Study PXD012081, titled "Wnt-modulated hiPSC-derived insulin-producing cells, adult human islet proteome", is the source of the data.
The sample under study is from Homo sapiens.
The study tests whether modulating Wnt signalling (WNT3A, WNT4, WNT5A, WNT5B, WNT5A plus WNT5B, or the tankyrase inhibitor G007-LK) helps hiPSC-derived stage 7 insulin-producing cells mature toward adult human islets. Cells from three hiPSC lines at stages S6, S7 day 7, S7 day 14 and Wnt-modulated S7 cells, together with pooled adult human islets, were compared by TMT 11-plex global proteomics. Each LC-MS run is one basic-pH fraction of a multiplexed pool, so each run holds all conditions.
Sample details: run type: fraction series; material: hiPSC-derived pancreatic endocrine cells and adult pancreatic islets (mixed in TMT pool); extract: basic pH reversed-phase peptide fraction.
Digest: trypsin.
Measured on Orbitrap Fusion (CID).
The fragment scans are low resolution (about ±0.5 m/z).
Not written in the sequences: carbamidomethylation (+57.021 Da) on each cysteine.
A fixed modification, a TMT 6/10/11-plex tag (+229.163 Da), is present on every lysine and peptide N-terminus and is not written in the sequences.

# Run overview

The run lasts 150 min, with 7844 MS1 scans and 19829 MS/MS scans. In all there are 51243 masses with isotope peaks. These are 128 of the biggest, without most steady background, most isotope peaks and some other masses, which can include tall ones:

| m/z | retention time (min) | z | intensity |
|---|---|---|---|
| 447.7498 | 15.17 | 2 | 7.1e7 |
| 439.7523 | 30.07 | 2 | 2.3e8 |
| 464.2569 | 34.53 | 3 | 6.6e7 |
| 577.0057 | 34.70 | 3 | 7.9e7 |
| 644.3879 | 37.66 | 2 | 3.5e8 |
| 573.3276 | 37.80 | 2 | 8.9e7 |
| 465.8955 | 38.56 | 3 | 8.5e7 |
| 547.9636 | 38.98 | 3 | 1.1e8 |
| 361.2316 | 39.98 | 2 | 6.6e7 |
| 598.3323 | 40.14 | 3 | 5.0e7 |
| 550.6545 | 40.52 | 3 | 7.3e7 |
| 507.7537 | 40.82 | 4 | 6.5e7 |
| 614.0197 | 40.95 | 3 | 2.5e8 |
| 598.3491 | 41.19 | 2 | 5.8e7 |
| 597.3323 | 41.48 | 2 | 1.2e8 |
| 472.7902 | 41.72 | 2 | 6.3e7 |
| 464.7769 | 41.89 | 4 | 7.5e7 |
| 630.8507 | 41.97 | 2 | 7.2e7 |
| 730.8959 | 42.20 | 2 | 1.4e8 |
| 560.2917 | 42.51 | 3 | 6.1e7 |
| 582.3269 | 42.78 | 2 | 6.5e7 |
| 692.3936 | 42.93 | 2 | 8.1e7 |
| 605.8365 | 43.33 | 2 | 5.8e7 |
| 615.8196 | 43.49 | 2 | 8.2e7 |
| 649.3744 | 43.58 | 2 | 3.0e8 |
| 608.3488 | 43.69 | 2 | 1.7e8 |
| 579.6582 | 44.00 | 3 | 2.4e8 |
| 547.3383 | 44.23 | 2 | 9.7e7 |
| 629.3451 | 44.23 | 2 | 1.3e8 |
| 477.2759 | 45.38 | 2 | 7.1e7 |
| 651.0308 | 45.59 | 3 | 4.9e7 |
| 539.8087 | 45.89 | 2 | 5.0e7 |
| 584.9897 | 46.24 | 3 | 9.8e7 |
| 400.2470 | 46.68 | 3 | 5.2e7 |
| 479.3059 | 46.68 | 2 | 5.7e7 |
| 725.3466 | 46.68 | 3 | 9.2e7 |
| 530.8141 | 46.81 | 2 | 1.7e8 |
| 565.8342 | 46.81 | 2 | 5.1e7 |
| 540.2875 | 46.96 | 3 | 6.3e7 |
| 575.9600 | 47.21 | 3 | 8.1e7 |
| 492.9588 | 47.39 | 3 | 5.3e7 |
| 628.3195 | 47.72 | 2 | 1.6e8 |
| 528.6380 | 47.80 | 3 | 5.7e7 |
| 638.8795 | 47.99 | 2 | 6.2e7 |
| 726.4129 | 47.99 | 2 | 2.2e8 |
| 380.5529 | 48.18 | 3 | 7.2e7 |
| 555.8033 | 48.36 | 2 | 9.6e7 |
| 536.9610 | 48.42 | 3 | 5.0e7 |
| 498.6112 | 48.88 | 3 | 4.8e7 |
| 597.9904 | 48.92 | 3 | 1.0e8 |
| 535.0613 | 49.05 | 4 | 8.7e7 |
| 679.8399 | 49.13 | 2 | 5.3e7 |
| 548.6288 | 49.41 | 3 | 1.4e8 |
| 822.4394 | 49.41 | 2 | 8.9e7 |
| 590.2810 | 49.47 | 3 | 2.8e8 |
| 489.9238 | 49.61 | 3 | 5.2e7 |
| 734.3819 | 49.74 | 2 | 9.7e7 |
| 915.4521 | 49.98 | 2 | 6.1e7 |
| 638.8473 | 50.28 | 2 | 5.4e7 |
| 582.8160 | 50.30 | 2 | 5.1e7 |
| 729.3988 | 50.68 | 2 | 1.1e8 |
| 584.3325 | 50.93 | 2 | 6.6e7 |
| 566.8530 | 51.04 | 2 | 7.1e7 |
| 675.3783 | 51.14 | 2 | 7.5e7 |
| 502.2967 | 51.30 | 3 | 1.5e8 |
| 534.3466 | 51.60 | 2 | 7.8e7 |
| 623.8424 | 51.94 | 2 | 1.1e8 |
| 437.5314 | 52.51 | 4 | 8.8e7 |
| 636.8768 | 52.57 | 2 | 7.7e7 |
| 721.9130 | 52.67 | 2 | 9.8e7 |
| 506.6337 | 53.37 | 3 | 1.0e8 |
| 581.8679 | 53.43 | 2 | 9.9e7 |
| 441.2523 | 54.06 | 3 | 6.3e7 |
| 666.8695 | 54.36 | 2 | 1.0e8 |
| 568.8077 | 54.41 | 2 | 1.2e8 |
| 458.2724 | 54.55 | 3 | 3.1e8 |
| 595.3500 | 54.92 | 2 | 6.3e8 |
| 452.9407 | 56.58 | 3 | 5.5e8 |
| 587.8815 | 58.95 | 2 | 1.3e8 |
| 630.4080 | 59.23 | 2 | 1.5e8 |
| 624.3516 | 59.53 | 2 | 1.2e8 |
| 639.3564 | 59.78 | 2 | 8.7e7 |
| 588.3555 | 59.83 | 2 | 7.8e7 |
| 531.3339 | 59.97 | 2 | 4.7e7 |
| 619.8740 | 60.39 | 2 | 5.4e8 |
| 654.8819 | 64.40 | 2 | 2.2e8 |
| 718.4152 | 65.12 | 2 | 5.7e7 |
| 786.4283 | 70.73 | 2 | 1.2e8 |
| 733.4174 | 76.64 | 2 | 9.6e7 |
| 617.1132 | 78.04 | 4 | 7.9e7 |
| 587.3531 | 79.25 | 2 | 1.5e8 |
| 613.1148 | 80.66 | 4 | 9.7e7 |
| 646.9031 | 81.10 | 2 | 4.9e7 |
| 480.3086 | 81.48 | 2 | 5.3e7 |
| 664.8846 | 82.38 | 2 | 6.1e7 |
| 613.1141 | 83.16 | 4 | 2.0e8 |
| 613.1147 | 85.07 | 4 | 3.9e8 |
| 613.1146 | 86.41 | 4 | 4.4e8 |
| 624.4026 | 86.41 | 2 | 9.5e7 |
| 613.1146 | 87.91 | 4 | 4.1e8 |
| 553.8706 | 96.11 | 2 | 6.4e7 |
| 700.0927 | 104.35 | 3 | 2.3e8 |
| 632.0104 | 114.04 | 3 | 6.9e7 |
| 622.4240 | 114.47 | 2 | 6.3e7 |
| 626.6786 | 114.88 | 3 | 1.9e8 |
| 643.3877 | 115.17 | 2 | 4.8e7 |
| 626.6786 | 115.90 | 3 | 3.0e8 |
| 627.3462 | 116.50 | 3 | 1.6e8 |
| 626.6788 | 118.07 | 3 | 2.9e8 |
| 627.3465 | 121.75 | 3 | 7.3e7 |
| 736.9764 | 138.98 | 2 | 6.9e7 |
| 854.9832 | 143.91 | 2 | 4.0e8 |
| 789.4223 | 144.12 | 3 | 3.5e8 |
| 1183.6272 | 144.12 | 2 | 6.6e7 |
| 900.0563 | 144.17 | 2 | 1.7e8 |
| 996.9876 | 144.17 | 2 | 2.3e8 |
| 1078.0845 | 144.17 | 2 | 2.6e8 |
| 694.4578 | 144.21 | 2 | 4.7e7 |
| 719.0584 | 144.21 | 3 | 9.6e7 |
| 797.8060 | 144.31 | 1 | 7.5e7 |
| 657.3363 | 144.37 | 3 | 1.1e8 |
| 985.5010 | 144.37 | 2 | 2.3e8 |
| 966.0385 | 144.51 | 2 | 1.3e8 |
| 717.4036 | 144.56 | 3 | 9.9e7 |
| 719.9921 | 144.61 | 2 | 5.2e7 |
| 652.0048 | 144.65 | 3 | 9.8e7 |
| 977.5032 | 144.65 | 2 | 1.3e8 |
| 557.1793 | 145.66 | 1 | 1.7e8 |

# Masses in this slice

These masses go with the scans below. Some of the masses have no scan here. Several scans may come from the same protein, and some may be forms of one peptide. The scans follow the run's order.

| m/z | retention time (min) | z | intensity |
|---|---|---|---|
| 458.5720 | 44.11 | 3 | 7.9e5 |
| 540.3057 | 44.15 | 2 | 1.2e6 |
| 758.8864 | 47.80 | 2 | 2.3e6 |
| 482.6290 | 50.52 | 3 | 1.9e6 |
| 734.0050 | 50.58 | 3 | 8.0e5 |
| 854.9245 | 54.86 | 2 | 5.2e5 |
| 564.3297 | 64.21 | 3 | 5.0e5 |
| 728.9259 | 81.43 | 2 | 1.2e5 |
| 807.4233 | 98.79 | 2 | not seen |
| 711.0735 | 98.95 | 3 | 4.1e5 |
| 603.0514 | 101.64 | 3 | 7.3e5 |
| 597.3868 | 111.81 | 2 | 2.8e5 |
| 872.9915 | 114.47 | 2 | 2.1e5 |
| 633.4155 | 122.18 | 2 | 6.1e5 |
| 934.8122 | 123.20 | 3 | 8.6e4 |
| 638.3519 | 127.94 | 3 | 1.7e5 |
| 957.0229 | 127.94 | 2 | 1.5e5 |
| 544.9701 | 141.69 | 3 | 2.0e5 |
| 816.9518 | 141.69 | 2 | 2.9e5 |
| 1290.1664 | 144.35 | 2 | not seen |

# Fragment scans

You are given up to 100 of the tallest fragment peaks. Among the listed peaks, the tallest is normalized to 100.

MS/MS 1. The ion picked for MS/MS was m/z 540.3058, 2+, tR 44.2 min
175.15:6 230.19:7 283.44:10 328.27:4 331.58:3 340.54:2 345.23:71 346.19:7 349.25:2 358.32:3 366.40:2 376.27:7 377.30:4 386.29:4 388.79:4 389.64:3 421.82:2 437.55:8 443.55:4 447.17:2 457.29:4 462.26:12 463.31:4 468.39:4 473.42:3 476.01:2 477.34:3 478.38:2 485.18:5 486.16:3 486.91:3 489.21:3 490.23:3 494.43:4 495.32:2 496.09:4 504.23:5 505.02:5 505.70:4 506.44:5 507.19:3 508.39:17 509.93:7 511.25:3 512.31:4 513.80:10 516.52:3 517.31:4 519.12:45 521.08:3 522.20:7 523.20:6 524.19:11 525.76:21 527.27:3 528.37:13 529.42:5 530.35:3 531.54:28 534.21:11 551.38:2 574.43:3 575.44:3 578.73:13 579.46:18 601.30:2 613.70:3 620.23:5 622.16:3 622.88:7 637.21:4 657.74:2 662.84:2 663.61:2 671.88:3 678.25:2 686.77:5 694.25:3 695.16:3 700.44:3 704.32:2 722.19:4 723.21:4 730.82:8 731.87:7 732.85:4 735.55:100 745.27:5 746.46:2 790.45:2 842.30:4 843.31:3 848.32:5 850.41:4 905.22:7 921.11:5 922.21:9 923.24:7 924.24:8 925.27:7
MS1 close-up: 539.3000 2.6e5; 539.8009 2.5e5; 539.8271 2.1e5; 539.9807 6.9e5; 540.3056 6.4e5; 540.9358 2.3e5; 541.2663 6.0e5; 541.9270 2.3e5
Explained peaks:
* 175.15 = y1 +R
* 345.23 = y3 +LG
* 694.25 = y6 +AYD
* 386.29 = b2 +GV
* 457.29 = b3 +A
* 620.23 = b4 +Y
* 735.55 = b5 +D
* 848.32 = b6 +L
* 531.54 = p-H2O²⁺
Rank 1: GVAYDLGR (probable, 95%)

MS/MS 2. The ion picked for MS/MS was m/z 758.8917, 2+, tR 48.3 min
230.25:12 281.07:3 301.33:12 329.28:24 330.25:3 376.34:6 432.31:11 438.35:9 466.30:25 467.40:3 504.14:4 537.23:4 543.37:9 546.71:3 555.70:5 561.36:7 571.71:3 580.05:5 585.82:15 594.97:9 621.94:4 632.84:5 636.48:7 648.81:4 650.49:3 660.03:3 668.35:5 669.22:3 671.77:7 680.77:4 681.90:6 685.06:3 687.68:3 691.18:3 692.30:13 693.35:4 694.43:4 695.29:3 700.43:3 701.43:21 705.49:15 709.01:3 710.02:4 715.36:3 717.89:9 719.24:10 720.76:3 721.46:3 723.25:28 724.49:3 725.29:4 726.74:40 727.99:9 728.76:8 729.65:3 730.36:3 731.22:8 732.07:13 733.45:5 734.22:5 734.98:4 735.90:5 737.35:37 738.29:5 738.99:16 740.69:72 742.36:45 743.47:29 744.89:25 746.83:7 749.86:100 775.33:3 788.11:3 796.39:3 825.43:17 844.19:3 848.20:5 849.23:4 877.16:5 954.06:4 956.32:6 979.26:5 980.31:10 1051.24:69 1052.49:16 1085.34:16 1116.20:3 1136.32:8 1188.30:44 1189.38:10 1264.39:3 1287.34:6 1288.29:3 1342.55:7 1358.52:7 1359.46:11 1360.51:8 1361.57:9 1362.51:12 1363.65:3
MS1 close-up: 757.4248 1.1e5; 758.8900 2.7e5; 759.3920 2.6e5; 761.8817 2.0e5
Explained peaks:
* 432.31 = y3 +WAR
* 561.36 = y4 +E
* 825.43 = y6 +TY
* 1051.24 = y8 +PE
* 1188.30 = y9 +H
* 594.97 = y9²⁺
* 329.28 = b1 +V
* 466.30 = b2 +H
* 692.30 = b4 +PE
* 956.32 = b6 +TY
* 1085.34 = b7 +E
* 1342.55 = b9 +WA
* 585.82 = y9-H2O²⁺
* 775.33 = b5-H2O
* 301.33 = a1
* 438.35 = a2
* 543.37 = b7²⁺ or y4-H2O
* 749.86 = p-H2O²⁺
* 467.40 = b2 13C
* 693.35 = b4 13C
* 1189.38 = y9 13C
Rank 1: VHPETYEWAR (confident, 99%)

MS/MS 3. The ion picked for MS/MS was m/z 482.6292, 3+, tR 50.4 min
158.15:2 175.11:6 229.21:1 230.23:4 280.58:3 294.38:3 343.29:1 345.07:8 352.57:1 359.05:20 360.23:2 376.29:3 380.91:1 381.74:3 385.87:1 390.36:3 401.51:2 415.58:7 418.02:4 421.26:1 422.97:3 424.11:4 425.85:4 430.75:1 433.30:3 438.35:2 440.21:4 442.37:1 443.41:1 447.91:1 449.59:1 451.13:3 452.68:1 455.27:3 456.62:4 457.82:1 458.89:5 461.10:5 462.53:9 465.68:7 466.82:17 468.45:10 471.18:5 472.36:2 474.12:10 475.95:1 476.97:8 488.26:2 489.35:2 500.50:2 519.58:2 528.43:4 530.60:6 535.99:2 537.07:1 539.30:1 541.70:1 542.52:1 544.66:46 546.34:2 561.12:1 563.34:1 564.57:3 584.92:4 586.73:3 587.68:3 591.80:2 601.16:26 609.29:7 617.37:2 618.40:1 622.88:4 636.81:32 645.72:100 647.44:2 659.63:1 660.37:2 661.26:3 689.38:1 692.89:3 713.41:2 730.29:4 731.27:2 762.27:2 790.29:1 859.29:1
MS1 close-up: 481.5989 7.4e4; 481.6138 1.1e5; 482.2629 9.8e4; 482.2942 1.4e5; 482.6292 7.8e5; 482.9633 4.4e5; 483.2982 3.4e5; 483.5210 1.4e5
Explained peaks:
* 175.11 = y1 +R
* 730.29 = y6
* 544.66 = b5²⁺
* 601.16 = b6²⁺ +I
* 636.81 = b7²⁺ +A
* 359.05 = y3 or b2²⁺
Rank 1: KELEEIAR (confident, 99%)

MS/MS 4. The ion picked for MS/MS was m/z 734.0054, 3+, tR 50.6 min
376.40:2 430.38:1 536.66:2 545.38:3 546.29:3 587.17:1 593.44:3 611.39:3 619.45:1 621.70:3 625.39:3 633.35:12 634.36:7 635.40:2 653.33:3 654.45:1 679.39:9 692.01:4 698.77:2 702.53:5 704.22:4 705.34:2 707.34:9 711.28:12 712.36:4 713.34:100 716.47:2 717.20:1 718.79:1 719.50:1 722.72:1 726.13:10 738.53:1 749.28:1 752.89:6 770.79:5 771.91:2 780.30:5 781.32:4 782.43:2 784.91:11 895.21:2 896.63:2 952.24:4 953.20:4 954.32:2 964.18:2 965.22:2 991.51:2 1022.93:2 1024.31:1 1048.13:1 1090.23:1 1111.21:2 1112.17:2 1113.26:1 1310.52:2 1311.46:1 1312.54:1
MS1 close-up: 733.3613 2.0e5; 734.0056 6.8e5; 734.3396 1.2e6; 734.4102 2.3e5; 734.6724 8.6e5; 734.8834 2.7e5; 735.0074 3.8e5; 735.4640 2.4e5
Explained peaks:
* 633.35 = y3 +PCK
* 780.30 = y4 +F
* 952.24 = y6 +GD
* 545.38 = y7²⁺ +H
* 704.22 = b4
* 653.33 = b9²⁺
* 711.28 = b10²⁺ +D
* 705.34 = b4 13C
Rank 1: AENCPYM(ox)HGDFPCK (confident, 99%)

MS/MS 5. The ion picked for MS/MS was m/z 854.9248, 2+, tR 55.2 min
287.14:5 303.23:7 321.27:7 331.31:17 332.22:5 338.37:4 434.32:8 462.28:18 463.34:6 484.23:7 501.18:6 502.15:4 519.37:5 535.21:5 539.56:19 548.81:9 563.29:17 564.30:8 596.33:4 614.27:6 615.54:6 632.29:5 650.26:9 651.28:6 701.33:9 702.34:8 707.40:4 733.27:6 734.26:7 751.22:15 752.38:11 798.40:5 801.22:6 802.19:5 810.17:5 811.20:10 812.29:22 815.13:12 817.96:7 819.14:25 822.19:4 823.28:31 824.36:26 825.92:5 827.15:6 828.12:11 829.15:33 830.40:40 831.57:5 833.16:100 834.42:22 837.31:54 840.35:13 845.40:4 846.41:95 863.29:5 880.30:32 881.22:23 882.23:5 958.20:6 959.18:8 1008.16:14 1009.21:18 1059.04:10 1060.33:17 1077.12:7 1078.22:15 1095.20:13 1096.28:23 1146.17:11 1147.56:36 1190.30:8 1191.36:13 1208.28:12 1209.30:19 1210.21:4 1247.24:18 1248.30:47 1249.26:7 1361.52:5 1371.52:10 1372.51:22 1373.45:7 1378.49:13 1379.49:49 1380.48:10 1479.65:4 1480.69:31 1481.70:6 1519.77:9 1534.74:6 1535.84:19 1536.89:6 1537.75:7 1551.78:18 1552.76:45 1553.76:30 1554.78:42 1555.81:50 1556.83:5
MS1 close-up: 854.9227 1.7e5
Explained peaks:
* 338.37 = y2 +YR
* 501.18 = y3 +Y
* 614.27 = y4 +L
* 701.33 = y5 +S
* 829.15 = y6 +Q
* 1378.49 = y11
* 331.31 = b1 +T
* 462.28 = b2 +M
* 563.29 = b3 +T
* 650.26 = b4 +S
* 751.22 = b5 +T
* 880.30 = b6 +E
* 1371.52 = b10
* 1534.74 = b11 +Y
* 321.27 = y2-NH3
* 484.23 = y3-NH3
* 596.33 = y4-H2O
* 1361.52 = y11-NH3
* 632.29 = b4-H2O
* 733.27 = b5-H2O
* 303.23 = a1
* 434.32 = a2
* 535.21 = a3
* 463.34 = b2 13C
* 564.30 = b3 13C
* 881.22 = b6 13C
Rank 1: TMTSTEQSLYYR (confident, 99%)

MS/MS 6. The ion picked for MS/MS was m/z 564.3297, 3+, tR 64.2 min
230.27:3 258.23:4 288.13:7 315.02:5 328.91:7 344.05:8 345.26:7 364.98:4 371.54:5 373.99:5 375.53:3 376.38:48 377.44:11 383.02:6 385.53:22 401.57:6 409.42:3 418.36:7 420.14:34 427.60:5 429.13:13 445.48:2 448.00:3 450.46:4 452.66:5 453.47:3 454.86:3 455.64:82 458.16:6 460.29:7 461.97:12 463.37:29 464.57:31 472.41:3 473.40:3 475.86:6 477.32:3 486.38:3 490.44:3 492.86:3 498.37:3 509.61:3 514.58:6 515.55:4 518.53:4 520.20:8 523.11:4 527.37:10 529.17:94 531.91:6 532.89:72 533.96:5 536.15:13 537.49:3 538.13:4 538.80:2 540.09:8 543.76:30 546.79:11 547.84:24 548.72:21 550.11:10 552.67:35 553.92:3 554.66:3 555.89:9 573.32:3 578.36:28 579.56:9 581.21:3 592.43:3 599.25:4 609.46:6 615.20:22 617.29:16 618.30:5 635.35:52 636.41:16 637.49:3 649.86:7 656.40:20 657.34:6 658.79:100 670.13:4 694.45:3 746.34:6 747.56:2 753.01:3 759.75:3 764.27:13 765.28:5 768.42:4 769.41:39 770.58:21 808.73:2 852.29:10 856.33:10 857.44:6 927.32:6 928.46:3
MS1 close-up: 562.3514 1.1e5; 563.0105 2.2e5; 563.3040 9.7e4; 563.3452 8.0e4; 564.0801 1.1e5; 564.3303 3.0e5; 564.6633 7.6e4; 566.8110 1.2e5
Explained peaks: -
Rank 1: no peptide assigned

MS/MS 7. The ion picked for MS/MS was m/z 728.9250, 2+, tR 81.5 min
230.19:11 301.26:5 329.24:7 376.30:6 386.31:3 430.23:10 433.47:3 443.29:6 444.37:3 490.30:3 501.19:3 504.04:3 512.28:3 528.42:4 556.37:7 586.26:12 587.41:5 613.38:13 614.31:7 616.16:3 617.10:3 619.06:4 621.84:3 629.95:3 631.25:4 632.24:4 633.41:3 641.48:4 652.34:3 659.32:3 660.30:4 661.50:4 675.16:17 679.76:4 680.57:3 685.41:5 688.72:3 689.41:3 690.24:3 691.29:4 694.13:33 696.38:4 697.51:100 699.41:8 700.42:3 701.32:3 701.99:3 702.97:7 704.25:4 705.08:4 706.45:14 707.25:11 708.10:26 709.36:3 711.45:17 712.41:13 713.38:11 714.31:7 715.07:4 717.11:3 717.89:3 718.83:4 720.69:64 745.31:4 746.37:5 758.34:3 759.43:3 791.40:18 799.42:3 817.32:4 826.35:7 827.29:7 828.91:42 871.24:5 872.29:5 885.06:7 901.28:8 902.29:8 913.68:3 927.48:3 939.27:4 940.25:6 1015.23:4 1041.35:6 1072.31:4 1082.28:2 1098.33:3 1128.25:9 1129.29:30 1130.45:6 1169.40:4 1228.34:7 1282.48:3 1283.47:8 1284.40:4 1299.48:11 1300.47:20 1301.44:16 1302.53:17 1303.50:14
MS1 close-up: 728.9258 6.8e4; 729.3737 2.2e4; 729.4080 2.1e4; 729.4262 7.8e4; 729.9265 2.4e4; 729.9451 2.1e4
Explained peaks:
* 631.25 = y6
* 745.31 = y7 +N
* 901.28 = y9 +GV
* 329.24 = b1 +V
* 386.31 = b2 +G
* 443.29 = b3 +G
* 556.37 = b4 +L
* 613.38 = b5 +G
* 501.19 = y5-NH3
* 301.26 = a1
* 528.42 = a4
* 720.69 = p-NH3²⁺
Rank 1: VGGLGVNLTGANR (confident, 99%)

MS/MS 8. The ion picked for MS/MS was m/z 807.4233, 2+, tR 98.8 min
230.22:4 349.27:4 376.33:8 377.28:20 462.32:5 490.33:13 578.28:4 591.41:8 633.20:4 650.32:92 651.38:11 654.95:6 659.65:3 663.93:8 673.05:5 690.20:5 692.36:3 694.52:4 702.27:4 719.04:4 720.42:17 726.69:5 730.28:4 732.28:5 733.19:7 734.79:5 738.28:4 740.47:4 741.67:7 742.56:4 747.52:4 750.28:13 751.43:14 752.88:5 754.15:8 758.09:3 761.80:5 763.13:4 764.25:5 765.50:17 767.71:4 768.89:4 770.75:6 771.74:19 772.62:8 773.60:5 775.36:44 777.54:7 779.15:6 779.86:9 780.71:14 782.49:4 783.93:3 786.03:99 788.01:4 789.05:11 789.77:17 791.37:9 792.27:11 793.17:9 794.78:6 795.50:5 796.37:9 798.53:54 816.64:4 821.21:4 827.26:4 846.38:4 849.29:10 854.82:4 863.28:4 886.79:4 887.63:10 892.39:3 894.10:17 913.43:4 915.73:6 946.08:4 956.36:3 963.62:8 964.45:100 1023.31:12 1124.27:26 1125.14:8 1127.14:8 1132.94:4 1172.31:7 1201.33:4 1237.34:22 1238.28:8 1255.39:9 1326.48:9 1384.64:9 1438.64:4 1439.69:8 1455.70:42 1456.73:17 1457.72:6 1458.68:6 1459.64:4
Explained peaks:
* 650.32 = y5
* 765.50 = y6 +D
* 1023.31 = y8 +EE
* 1124.27 = y9 +T
* 377.28 = b1 +F
* 490.33 = b2 +I
* 591.41 = b3 +T
* 720.42 = b4 +E
* 849.29 = b5 +E
* 964.45 = b6 +D
* 1255.39 = b8 +YQ
* 1326.48 = b9 +A
* 1439.69 = b10 +L
* 633.20 = y5-NH3
* 702.27 = b4-H2O
* 349.27 = a1
* 462.32 = a2
* 692.36 = a4
* 1237.34 = y10 or b8-H2O
* 798.53 = p-H2O²⁺
* 651.38 = y5 13C
* 1125.14 = y9 13C
Rank 1: FITEEDYQALR (confident, 99%)

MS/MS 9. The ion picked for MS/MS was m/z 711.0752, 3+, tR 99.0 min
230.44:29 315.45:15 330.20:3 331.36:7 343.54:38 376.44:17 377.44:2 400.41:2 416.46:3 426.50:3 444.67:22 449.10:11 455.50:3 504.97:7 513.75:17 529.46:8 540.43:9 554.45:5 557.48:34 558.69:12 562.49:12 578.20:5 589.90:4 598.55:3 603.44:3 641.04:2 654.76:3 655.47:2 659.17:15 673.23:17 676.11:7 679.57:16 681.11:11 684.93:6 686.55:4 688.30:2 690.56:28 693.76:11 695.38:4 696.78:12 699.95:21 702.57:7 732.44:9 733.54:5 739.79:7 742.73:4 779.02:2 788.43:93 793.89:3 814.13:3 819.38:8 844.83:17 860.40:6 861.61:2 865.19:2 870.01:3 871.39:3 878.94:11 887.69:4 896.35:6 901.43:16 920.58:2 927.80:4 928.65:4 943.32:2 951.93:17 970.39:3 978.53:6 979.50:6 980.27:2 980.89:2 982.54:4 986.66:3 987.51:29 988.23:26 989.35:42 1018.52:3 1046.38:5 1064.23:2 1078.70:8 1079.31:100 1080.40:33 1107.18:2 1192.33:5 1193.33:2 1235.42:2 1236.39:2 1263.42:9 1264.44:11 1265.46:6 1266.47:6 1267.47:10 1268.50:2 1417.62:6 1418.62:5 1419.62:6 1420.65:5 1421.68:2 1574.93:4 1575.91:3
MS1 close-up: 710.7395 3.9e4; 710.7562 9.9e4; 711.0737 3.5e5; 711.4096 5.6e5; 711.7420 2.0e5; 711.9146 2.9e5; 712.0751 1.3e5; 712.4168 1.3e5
Explained peaks:
* 376.44 = y1 +K
* 449.10 = y3²⁺ +YK
* 513.75 = y4²⁺ +E
* 578.20 = y5²⁺ +E
* 1574.93 = y8 +PCY
* 844.83 = y9²⁺ +I
* 901.43 = y10²⁺ +L
* 331.36 = b1 +T
* 444.67 = b2 +L
* 557.48 = b3 +I
* 699.95 = b9²⁺
* 878.94 = b10²⁺ +K
* 426.50 = b2-H2O
* 416.46 = a2
* 529.46 = a3
* 377.44 = y1 13C
* 1575.91 = y8 13C
Rank 1: TLIPCYEEYKK (confident, 99%)

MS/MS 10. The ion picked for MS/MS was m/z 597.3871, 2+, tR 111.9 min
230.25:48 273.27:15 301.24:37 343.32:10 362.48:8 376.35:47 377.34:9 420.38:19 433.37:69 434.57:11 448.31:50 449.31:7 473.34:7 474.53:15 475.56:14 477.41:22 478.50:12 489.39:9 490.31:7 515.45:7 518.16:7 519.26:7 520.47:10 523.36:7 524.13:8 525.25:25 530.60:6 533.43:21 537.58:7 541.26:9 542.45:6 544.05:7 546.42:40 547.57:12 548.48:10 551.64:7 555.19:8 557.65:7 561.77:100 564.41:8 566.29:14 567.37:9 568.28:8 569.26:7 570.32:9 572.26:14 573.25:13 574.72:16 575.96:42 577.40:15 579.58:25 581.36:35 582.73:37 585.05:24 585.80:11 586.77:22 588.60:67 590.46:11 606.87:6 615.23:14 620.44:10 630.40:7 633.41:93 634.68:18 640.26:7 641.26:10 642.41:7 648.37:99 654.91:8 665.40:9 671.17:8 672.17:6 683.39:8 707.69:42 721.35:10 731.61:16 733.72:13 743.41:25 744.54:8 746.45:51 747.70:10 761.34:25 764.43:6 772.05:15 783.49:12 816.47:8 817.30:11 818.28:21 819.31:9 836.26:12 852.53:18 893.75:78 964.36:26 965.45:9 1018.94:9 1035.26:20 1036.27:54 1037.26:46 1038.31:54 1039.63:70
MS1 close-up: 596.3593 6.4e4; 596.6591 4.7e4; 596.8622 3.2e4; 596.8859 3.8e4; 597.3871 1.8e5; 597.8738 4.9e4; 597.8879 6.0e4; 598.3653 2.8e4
Explained peaks:
* 376.35 = y1 +K
* 433.37 = y2 +G
* 546.42 = y3 +L
* 633.41 = y4 +S
* 746.45 = y5 +L
* 893.75 = y6 +F
* 301.24 = b1 +A
* 448.31 = b2 +F
* 648.37 = b4 +LS
* 630.40 = b4-H2O
* 743.41 = b5-H2O
* 273.27 = a1
* 420.38 = a2
* 533.43 = a3
* 588.60 = p-H2O²⁺
* 377.34 = y1 13C
* 434.57 = y2 13C
* 449.31 = b2 13C
* 547.57 = y3 13C
* 744.54 = b5-H2O 13C
Rank 1: AFLSLGK (confident, 99%)

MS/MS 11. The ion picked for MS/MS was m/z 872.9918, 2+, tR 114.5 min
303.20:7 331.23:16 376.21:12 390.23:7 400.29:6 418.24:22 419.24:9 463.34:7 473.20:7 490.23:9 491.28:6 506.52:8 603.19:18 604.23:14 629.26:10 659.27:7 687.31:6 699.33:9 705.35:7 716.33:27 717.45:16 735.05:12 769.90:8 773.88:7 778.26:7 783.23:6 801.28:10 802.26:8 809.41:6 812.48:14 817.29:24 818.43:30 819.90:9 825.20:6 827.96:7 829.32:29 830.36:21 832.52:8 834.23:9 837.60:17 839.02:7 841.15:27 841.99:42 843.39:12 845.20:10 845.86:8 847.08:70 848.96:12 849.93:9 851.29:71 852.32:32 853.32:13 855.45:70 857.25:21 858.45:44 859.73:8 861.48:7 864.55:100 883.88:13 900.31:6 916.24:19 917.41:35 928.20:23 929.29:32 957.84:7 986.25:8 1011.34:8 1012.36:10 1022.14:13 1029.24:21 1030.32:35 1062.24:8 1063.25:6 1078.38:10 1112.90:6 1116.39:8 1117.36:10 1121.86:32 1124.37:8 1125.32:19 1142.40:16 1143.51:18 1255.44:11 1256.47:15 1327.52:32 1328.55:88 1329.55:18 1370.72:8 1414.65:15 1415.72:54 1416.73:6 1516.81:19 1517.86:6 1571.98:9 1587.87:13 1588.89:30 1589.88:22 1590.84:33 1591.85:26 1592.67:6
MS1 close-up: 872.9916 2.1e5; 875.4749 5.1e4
Explained peaks:
* 376.21 = y3 +NSR
* 490.23 = y4 +N
* 603.19 = y5 +L
* 817.29 = y7 +TI
* 916.24 = y8 +V
* 1116.39 = y10 +SL
* 1327.52 = y12 +PN
* 1414.65 = y13 +S
* 331.23 = b1 +T
* 418.24 = b2 +S
* 629.26 = b4 +PN
* 829.32 = b6 +SL
* 1142.40 = b9 +VTI
* 1255.44 = b10 +L
* 473.20 = y4-NH3
* 812.48 = b6-NH3
* 303.20 = a1
* 390.23 = a2
* 801.28 = a6
* 900.31 = a7
* 699.33 = b5-NH3 or y6-NH3
* 716.33 = y6 or b5
* 1012.36 = b8-NH3 or y9-NH3
* 1029.24 = y9 or b8
Rank 1: TSPNSLVTILNNSR (confident, 99%)

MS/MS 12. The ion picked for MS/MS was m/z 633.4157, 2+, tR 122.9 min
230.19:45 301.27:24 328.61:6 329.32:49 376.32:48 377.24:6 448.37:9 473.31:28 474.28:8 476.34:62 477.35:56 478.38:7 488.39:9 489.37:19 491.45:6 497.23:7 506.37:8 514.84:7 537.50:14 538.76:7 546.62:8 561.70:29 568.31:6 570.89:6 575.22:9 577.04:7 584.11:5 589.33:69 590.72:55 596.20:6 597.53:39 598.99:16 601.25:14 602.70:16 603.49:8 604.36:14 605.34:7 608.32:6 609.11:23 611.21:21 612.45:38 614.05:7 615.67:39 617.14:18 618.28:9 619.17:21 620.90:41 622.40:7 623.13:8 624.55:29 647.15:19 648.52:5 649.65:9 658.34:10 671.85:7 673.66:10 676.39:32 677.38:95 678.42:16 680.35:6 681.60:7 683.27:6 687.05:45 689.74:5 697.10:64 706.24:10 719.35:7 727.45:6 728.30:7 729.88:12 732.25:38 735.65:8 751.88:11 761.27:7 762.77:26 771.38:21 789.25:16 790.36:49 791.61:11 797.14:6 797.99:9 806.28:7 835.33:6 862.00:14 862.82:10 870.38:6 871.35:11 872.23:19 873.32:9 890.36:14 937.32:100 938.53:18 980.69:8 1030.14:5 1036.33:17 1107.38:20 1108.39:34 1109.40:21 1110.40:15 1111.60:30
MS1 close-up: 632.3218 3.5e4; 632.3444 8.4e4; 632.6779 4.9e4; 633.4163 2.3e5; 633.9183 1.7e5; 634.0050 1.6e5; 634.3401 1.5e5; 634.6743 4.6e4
Explained peaks:
* 376.32 = y1 +K
* 677.38 = y4 +SIT
* 790.36 = y5 +I
* 937.32 = y6 +F
* 329.32 = b1 +V
* 476.34 = b2 +F
* 589.33 = b3 +I
* 676.39 = b4 +S
* 890.36 = b6 +IT
* 658.34 = b4-H2O
* 771.38 = b5-H2O
* 301.27 = a1
* 448.37 = a2
* 648.52 = a4
* 624.55 = p-H2O²⁺
* 377.24 = y1 13C
* 678.42 = y4 13C
Rank 1: VFISITK (confident, 99%)

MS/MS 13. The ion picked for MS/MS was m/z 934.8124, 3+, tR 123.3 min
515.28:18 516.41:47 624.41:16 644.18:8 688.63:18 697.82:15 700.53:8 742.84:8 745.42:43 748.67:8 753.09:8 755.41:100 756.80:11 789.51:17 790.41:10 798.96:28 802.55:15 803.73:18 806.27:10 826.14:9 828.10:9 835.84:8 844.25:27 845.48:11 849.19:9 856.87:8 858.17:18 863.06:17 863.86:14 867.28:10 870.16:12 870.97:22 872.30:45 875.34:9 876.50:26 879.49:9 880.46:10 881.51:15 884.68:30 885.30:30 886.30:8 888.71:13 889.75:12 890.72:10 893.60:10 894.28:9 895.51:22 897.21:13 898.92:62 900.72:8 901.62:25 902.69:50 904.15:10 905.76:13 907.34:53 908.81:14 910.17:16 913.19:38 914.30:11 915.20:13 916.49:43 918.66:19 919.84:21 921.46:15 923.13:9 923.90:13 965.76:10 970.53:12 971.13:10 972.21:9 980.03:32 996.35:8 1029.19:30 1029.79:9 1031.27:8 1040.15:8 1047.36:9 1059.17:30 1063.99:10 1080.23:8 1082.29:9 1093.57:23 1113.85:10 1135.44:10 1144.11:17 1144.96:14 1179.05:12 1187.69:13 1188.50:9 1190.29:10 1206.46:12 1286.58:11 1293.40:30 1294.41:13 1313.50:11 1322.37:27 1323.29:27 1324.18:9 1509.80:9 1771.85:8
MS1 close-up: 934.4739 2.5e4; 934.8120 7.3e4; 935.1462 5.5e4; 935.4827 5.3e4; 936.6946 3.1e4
Explained peaks:
* 515.28 = y5
* 644.18 = y6 +E
* 745.42 = y7 +T
* 844.25 = y8 +V
* 1206.46 = y11 +FSQ
* 1293.40 = y12 +S
* 1771.85 = y16
* 700.53 = b2 +LK
* 916.49 = b4 +ES
* 516.41 = b5²⁺ +D
* 624.41 = b7²⁺ +SE
* 697.82 = b8²⁺ +F
* 1509.80 = b9 +D
* 755.41 = b9²⁺
* 798.96 = b10²⁺ +S
* 872.30 = b11²⁺ +F
* 980.03 = b13²⁺ +SQ
* 1080.23 = b15²⁺ +VT
* 907.34 = b12-NH3²⁺ or b12-H2O²⁺
* 1294.41 = y12 13C
Rank 1: LKESDSEFDSFSQVTESPVGR (confident, 99%)

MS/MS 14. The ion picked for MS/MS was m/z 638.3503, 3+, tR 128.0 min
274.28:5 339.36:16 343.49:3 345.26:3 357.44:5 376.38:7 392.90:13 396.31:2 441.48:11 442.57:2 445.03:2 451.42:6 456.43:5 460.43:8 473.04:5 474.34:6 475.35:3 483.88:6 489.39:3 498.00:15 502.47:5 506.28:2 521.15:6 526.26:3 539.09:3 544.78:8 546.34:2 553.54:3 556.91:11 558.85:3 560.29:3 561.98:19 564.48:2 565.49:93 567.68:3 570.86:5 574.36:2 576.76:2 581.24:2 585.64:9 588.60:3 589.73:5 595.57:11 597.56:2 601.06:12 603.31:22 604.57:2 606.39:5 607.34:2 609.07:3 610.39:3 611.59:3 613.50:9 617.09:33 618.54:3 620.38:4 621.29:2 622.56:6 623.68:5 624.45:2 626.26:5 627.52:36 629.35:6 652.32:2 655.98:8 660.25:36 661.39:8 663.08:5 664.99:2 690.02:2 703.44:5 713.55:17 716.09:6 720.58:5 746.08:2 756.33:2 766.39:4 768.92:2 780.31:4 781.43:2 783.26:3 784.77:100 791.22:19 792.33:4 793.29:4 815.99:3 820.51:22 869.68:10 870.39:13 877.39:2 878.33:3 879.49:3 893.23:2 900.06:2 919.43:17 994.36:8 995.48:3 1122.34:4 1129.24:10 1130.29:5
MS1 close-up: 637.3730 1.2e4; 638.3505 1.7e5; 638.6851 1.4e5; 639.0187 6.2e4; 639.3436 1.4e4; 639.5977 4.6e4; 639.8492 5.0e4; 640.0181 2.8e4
Explained peaks:
* 274.28 = y2 +VR
* 345.26 = y3 +A
* 474.34 = y4 +E
* 603.31 = y5 +E
* 660.25 = y6 +G
* 791.22 = y7 +M
* 919.43 = y8 +Q
* 565.49 = y10²⁺ +PI
* 601.06 = y11²⁺ +A
* 456.43 = b2 +LI
* 713.55 = b4 +EQ
* 392.90 = b5²⁺ +A
* 441.48 = b6²⁺ +P
* 498.00 = b7²⁺ +I
* 561.98 = b8²⁺ +Q
* 627.52 = b9²⁺ +M
* 784.77 = b12²⁺ +GEE
* 820.51 = b13²⁺ +A
* 870.39 = b14²⁺ +V
* 655.98 = b10²⁺ or y12-H2O²⁺
* 661.39 = y6 13C
* 792.33 = y7 13C
Rank 1: LIEQAPIQMGEEAVR (confident, 99%)

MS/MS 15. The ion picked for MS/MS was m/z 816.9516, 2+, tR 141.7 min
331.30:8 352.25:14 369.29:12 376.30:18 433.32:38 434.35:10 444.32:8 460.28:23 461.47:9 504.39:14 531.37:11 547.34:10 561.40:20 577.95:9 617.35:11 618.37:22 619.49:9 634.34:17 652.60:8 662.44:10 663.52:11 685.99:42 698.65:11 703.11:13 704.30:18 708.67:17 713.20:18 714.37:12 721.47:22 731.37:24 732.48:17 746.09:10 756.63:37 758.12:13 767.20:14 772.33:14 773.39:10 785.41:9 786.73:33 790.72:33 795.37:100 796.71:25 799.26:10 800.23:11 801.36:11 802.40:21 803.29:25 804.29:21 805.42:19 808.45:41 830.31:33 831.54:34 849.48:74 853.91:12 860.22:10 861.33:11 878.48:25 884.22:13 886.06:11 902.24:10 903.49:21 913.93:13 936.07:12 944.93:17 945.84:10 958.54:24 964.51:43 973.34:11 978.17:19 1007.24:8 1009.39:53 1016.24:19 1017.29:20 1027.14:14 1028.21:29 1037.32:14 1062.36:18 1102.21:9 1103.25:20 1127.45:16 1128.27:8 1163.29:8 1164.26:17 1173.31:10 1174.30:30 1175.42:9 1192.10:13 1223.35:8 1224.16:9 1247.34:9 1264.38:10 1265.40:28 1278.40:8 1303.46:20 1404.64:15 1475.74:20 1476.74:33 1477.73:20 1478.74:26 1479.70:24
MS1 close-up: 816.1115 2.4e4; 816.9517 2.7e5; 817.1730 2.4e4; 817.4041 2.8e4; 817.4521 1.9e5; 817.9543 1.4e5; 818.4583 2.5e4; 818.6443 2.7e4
Explained peaks:
* 369.29 = y3 +PPR
* 617.35 = y5 +FT
* 803.29 = y6 +W
* 331.30 = b1 +T
* 460.28 = b2 +E
* 531.37 = b3 +A
* 618.37 = b4 +S
* 731.37 = b5 +L
* 830.31 = b6 +V
* 785.41 = y6-H2O
* 461.47 = b2 13C
* 619.49 = b4 13C
Rank 1: TEASLVWFTPPR (probable, 90%)

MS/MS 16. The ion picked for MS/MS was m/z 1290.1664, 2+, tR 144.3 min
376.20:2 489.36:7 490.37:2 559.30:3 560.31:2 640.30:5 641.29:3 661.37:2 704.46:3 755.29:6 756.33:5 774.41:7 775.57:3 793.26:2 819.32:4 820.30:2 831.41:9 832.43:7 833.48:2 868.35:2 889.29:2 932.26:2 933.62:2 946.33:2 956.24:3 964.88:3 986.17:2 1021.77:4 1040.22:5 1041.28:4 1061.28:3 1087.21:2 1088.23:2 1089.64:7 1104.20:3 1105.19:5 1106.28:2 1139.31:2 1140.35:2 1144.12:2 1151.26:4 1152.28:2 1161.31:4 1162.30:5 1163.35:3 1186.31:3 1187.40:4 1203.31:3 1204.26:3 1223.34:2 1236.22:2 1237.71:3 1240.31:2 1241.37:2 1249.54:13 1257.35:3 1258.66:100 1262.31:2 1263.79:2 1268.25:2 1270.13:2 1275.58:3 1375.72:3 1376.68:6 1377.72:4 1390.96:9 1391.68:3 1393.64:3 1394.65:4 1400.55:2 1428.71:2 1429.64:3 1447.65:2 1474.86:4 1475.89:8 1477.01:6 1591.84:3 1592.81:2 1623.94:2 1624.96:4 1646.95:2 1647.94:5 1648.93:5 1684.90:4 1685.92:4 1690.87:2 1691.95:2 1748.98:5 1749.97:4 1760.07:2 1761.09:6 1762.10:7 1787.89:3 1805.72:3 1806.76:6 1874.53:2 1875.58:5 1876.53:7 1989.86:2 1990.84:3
Explained peaks:
* 376.20 = y1 +K
* 489.36 = y2 +L
* 661.37 = y4 +GD
* 774.41 = y5 +L
* 1393.64 = y10
* 1623.94 = y12 +MV
* 559.30 = b3 +EAE
* 1428.71 = b10
* 1591.84 = b11 +Y
* 1690.87 = b12 +V
* 1805.72 = b13 +D
* 1375.72 = y10-H2O
* 1376.68 = y10-NH3
* 1474.86 = y11-H2O
* 1475.89 = y11-NH3
* 1787.89 = b13-H2O
* 490.37 = y2 13C
* 1377.72 = y10-NH3 13C
* 1477.01 = y11-NH3 13C
* 1592.81 = b11 13C
* 1691.95 = b12 13C
Rank 1: EAEPHYMVLEYVDLGDLK (probable, 90%)

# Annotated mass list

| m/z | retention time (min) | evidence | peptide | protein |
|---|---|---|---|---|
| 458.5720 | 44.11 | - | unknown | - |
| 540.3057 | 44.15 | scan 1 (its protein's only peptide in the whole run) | GVAYDLGR | CABIN1 (rests on one peptide) |
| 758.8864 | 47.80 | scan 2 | VHPETYEWAR | SUPT6H |
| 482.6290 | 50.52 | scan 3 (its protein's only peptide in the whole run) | KELEEIAR | CYB5R2 (rests on one peptide) |
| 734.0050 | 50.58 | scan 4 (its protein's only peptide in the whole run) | AENCPYM(ox)HGDFPCK | ZC3H4 (rests on one peptide) |
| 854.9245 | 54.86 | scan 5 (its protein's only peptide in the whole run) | TMTSTEQSLYYR | GREB1 (rests on one peptide) |
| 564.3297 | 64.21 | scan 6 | unknown | - |
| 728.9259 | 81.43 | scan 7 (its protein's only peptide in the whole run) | VGGLGVNLTGANR | ERCC6 (rests on one peptide) |
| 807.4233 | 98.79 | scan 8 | FITEEDYQALR | CLTC |
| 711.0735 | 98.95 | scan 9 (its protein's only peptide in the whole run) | TLIPCYEEYKK | ITGA9 (rests on one peptide) |
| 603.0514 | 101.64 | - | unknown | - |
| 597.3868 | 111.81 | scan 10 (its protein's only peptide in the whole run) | AFLSLGK | TENM3 (rests on one peptide) |
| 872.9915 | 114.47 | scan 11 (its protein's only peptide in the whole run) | TSPNSLVTILNNSR | GLI3 (rests on one peptide) |
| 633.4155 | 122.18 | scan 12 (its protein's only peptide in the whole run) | VFISITK | CERS5 (rests on one peptide) |
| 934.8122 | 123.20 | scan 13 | LKESDSEFDSFSQVTESPVGR | PAN2 |
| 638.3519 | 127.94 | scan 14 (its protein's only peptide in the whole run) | LIEQAPIQMGEEAVR | RIF1 (rests on one peptide) |
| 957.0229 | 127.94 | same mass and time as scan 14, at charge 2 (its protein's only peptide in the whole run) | LIEQAPIQMGEEAVR | RIF1 (rests on one peptide) |
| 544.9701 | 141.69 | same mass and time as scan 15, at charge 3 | TEASLVWFTPPR | POLG2 |
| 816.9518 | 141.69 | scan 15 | TEASLVWFTPPR | POLG2 |
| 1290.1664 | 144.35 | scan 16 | EAEPHYMVLEYVDLGDLK | PTK7 |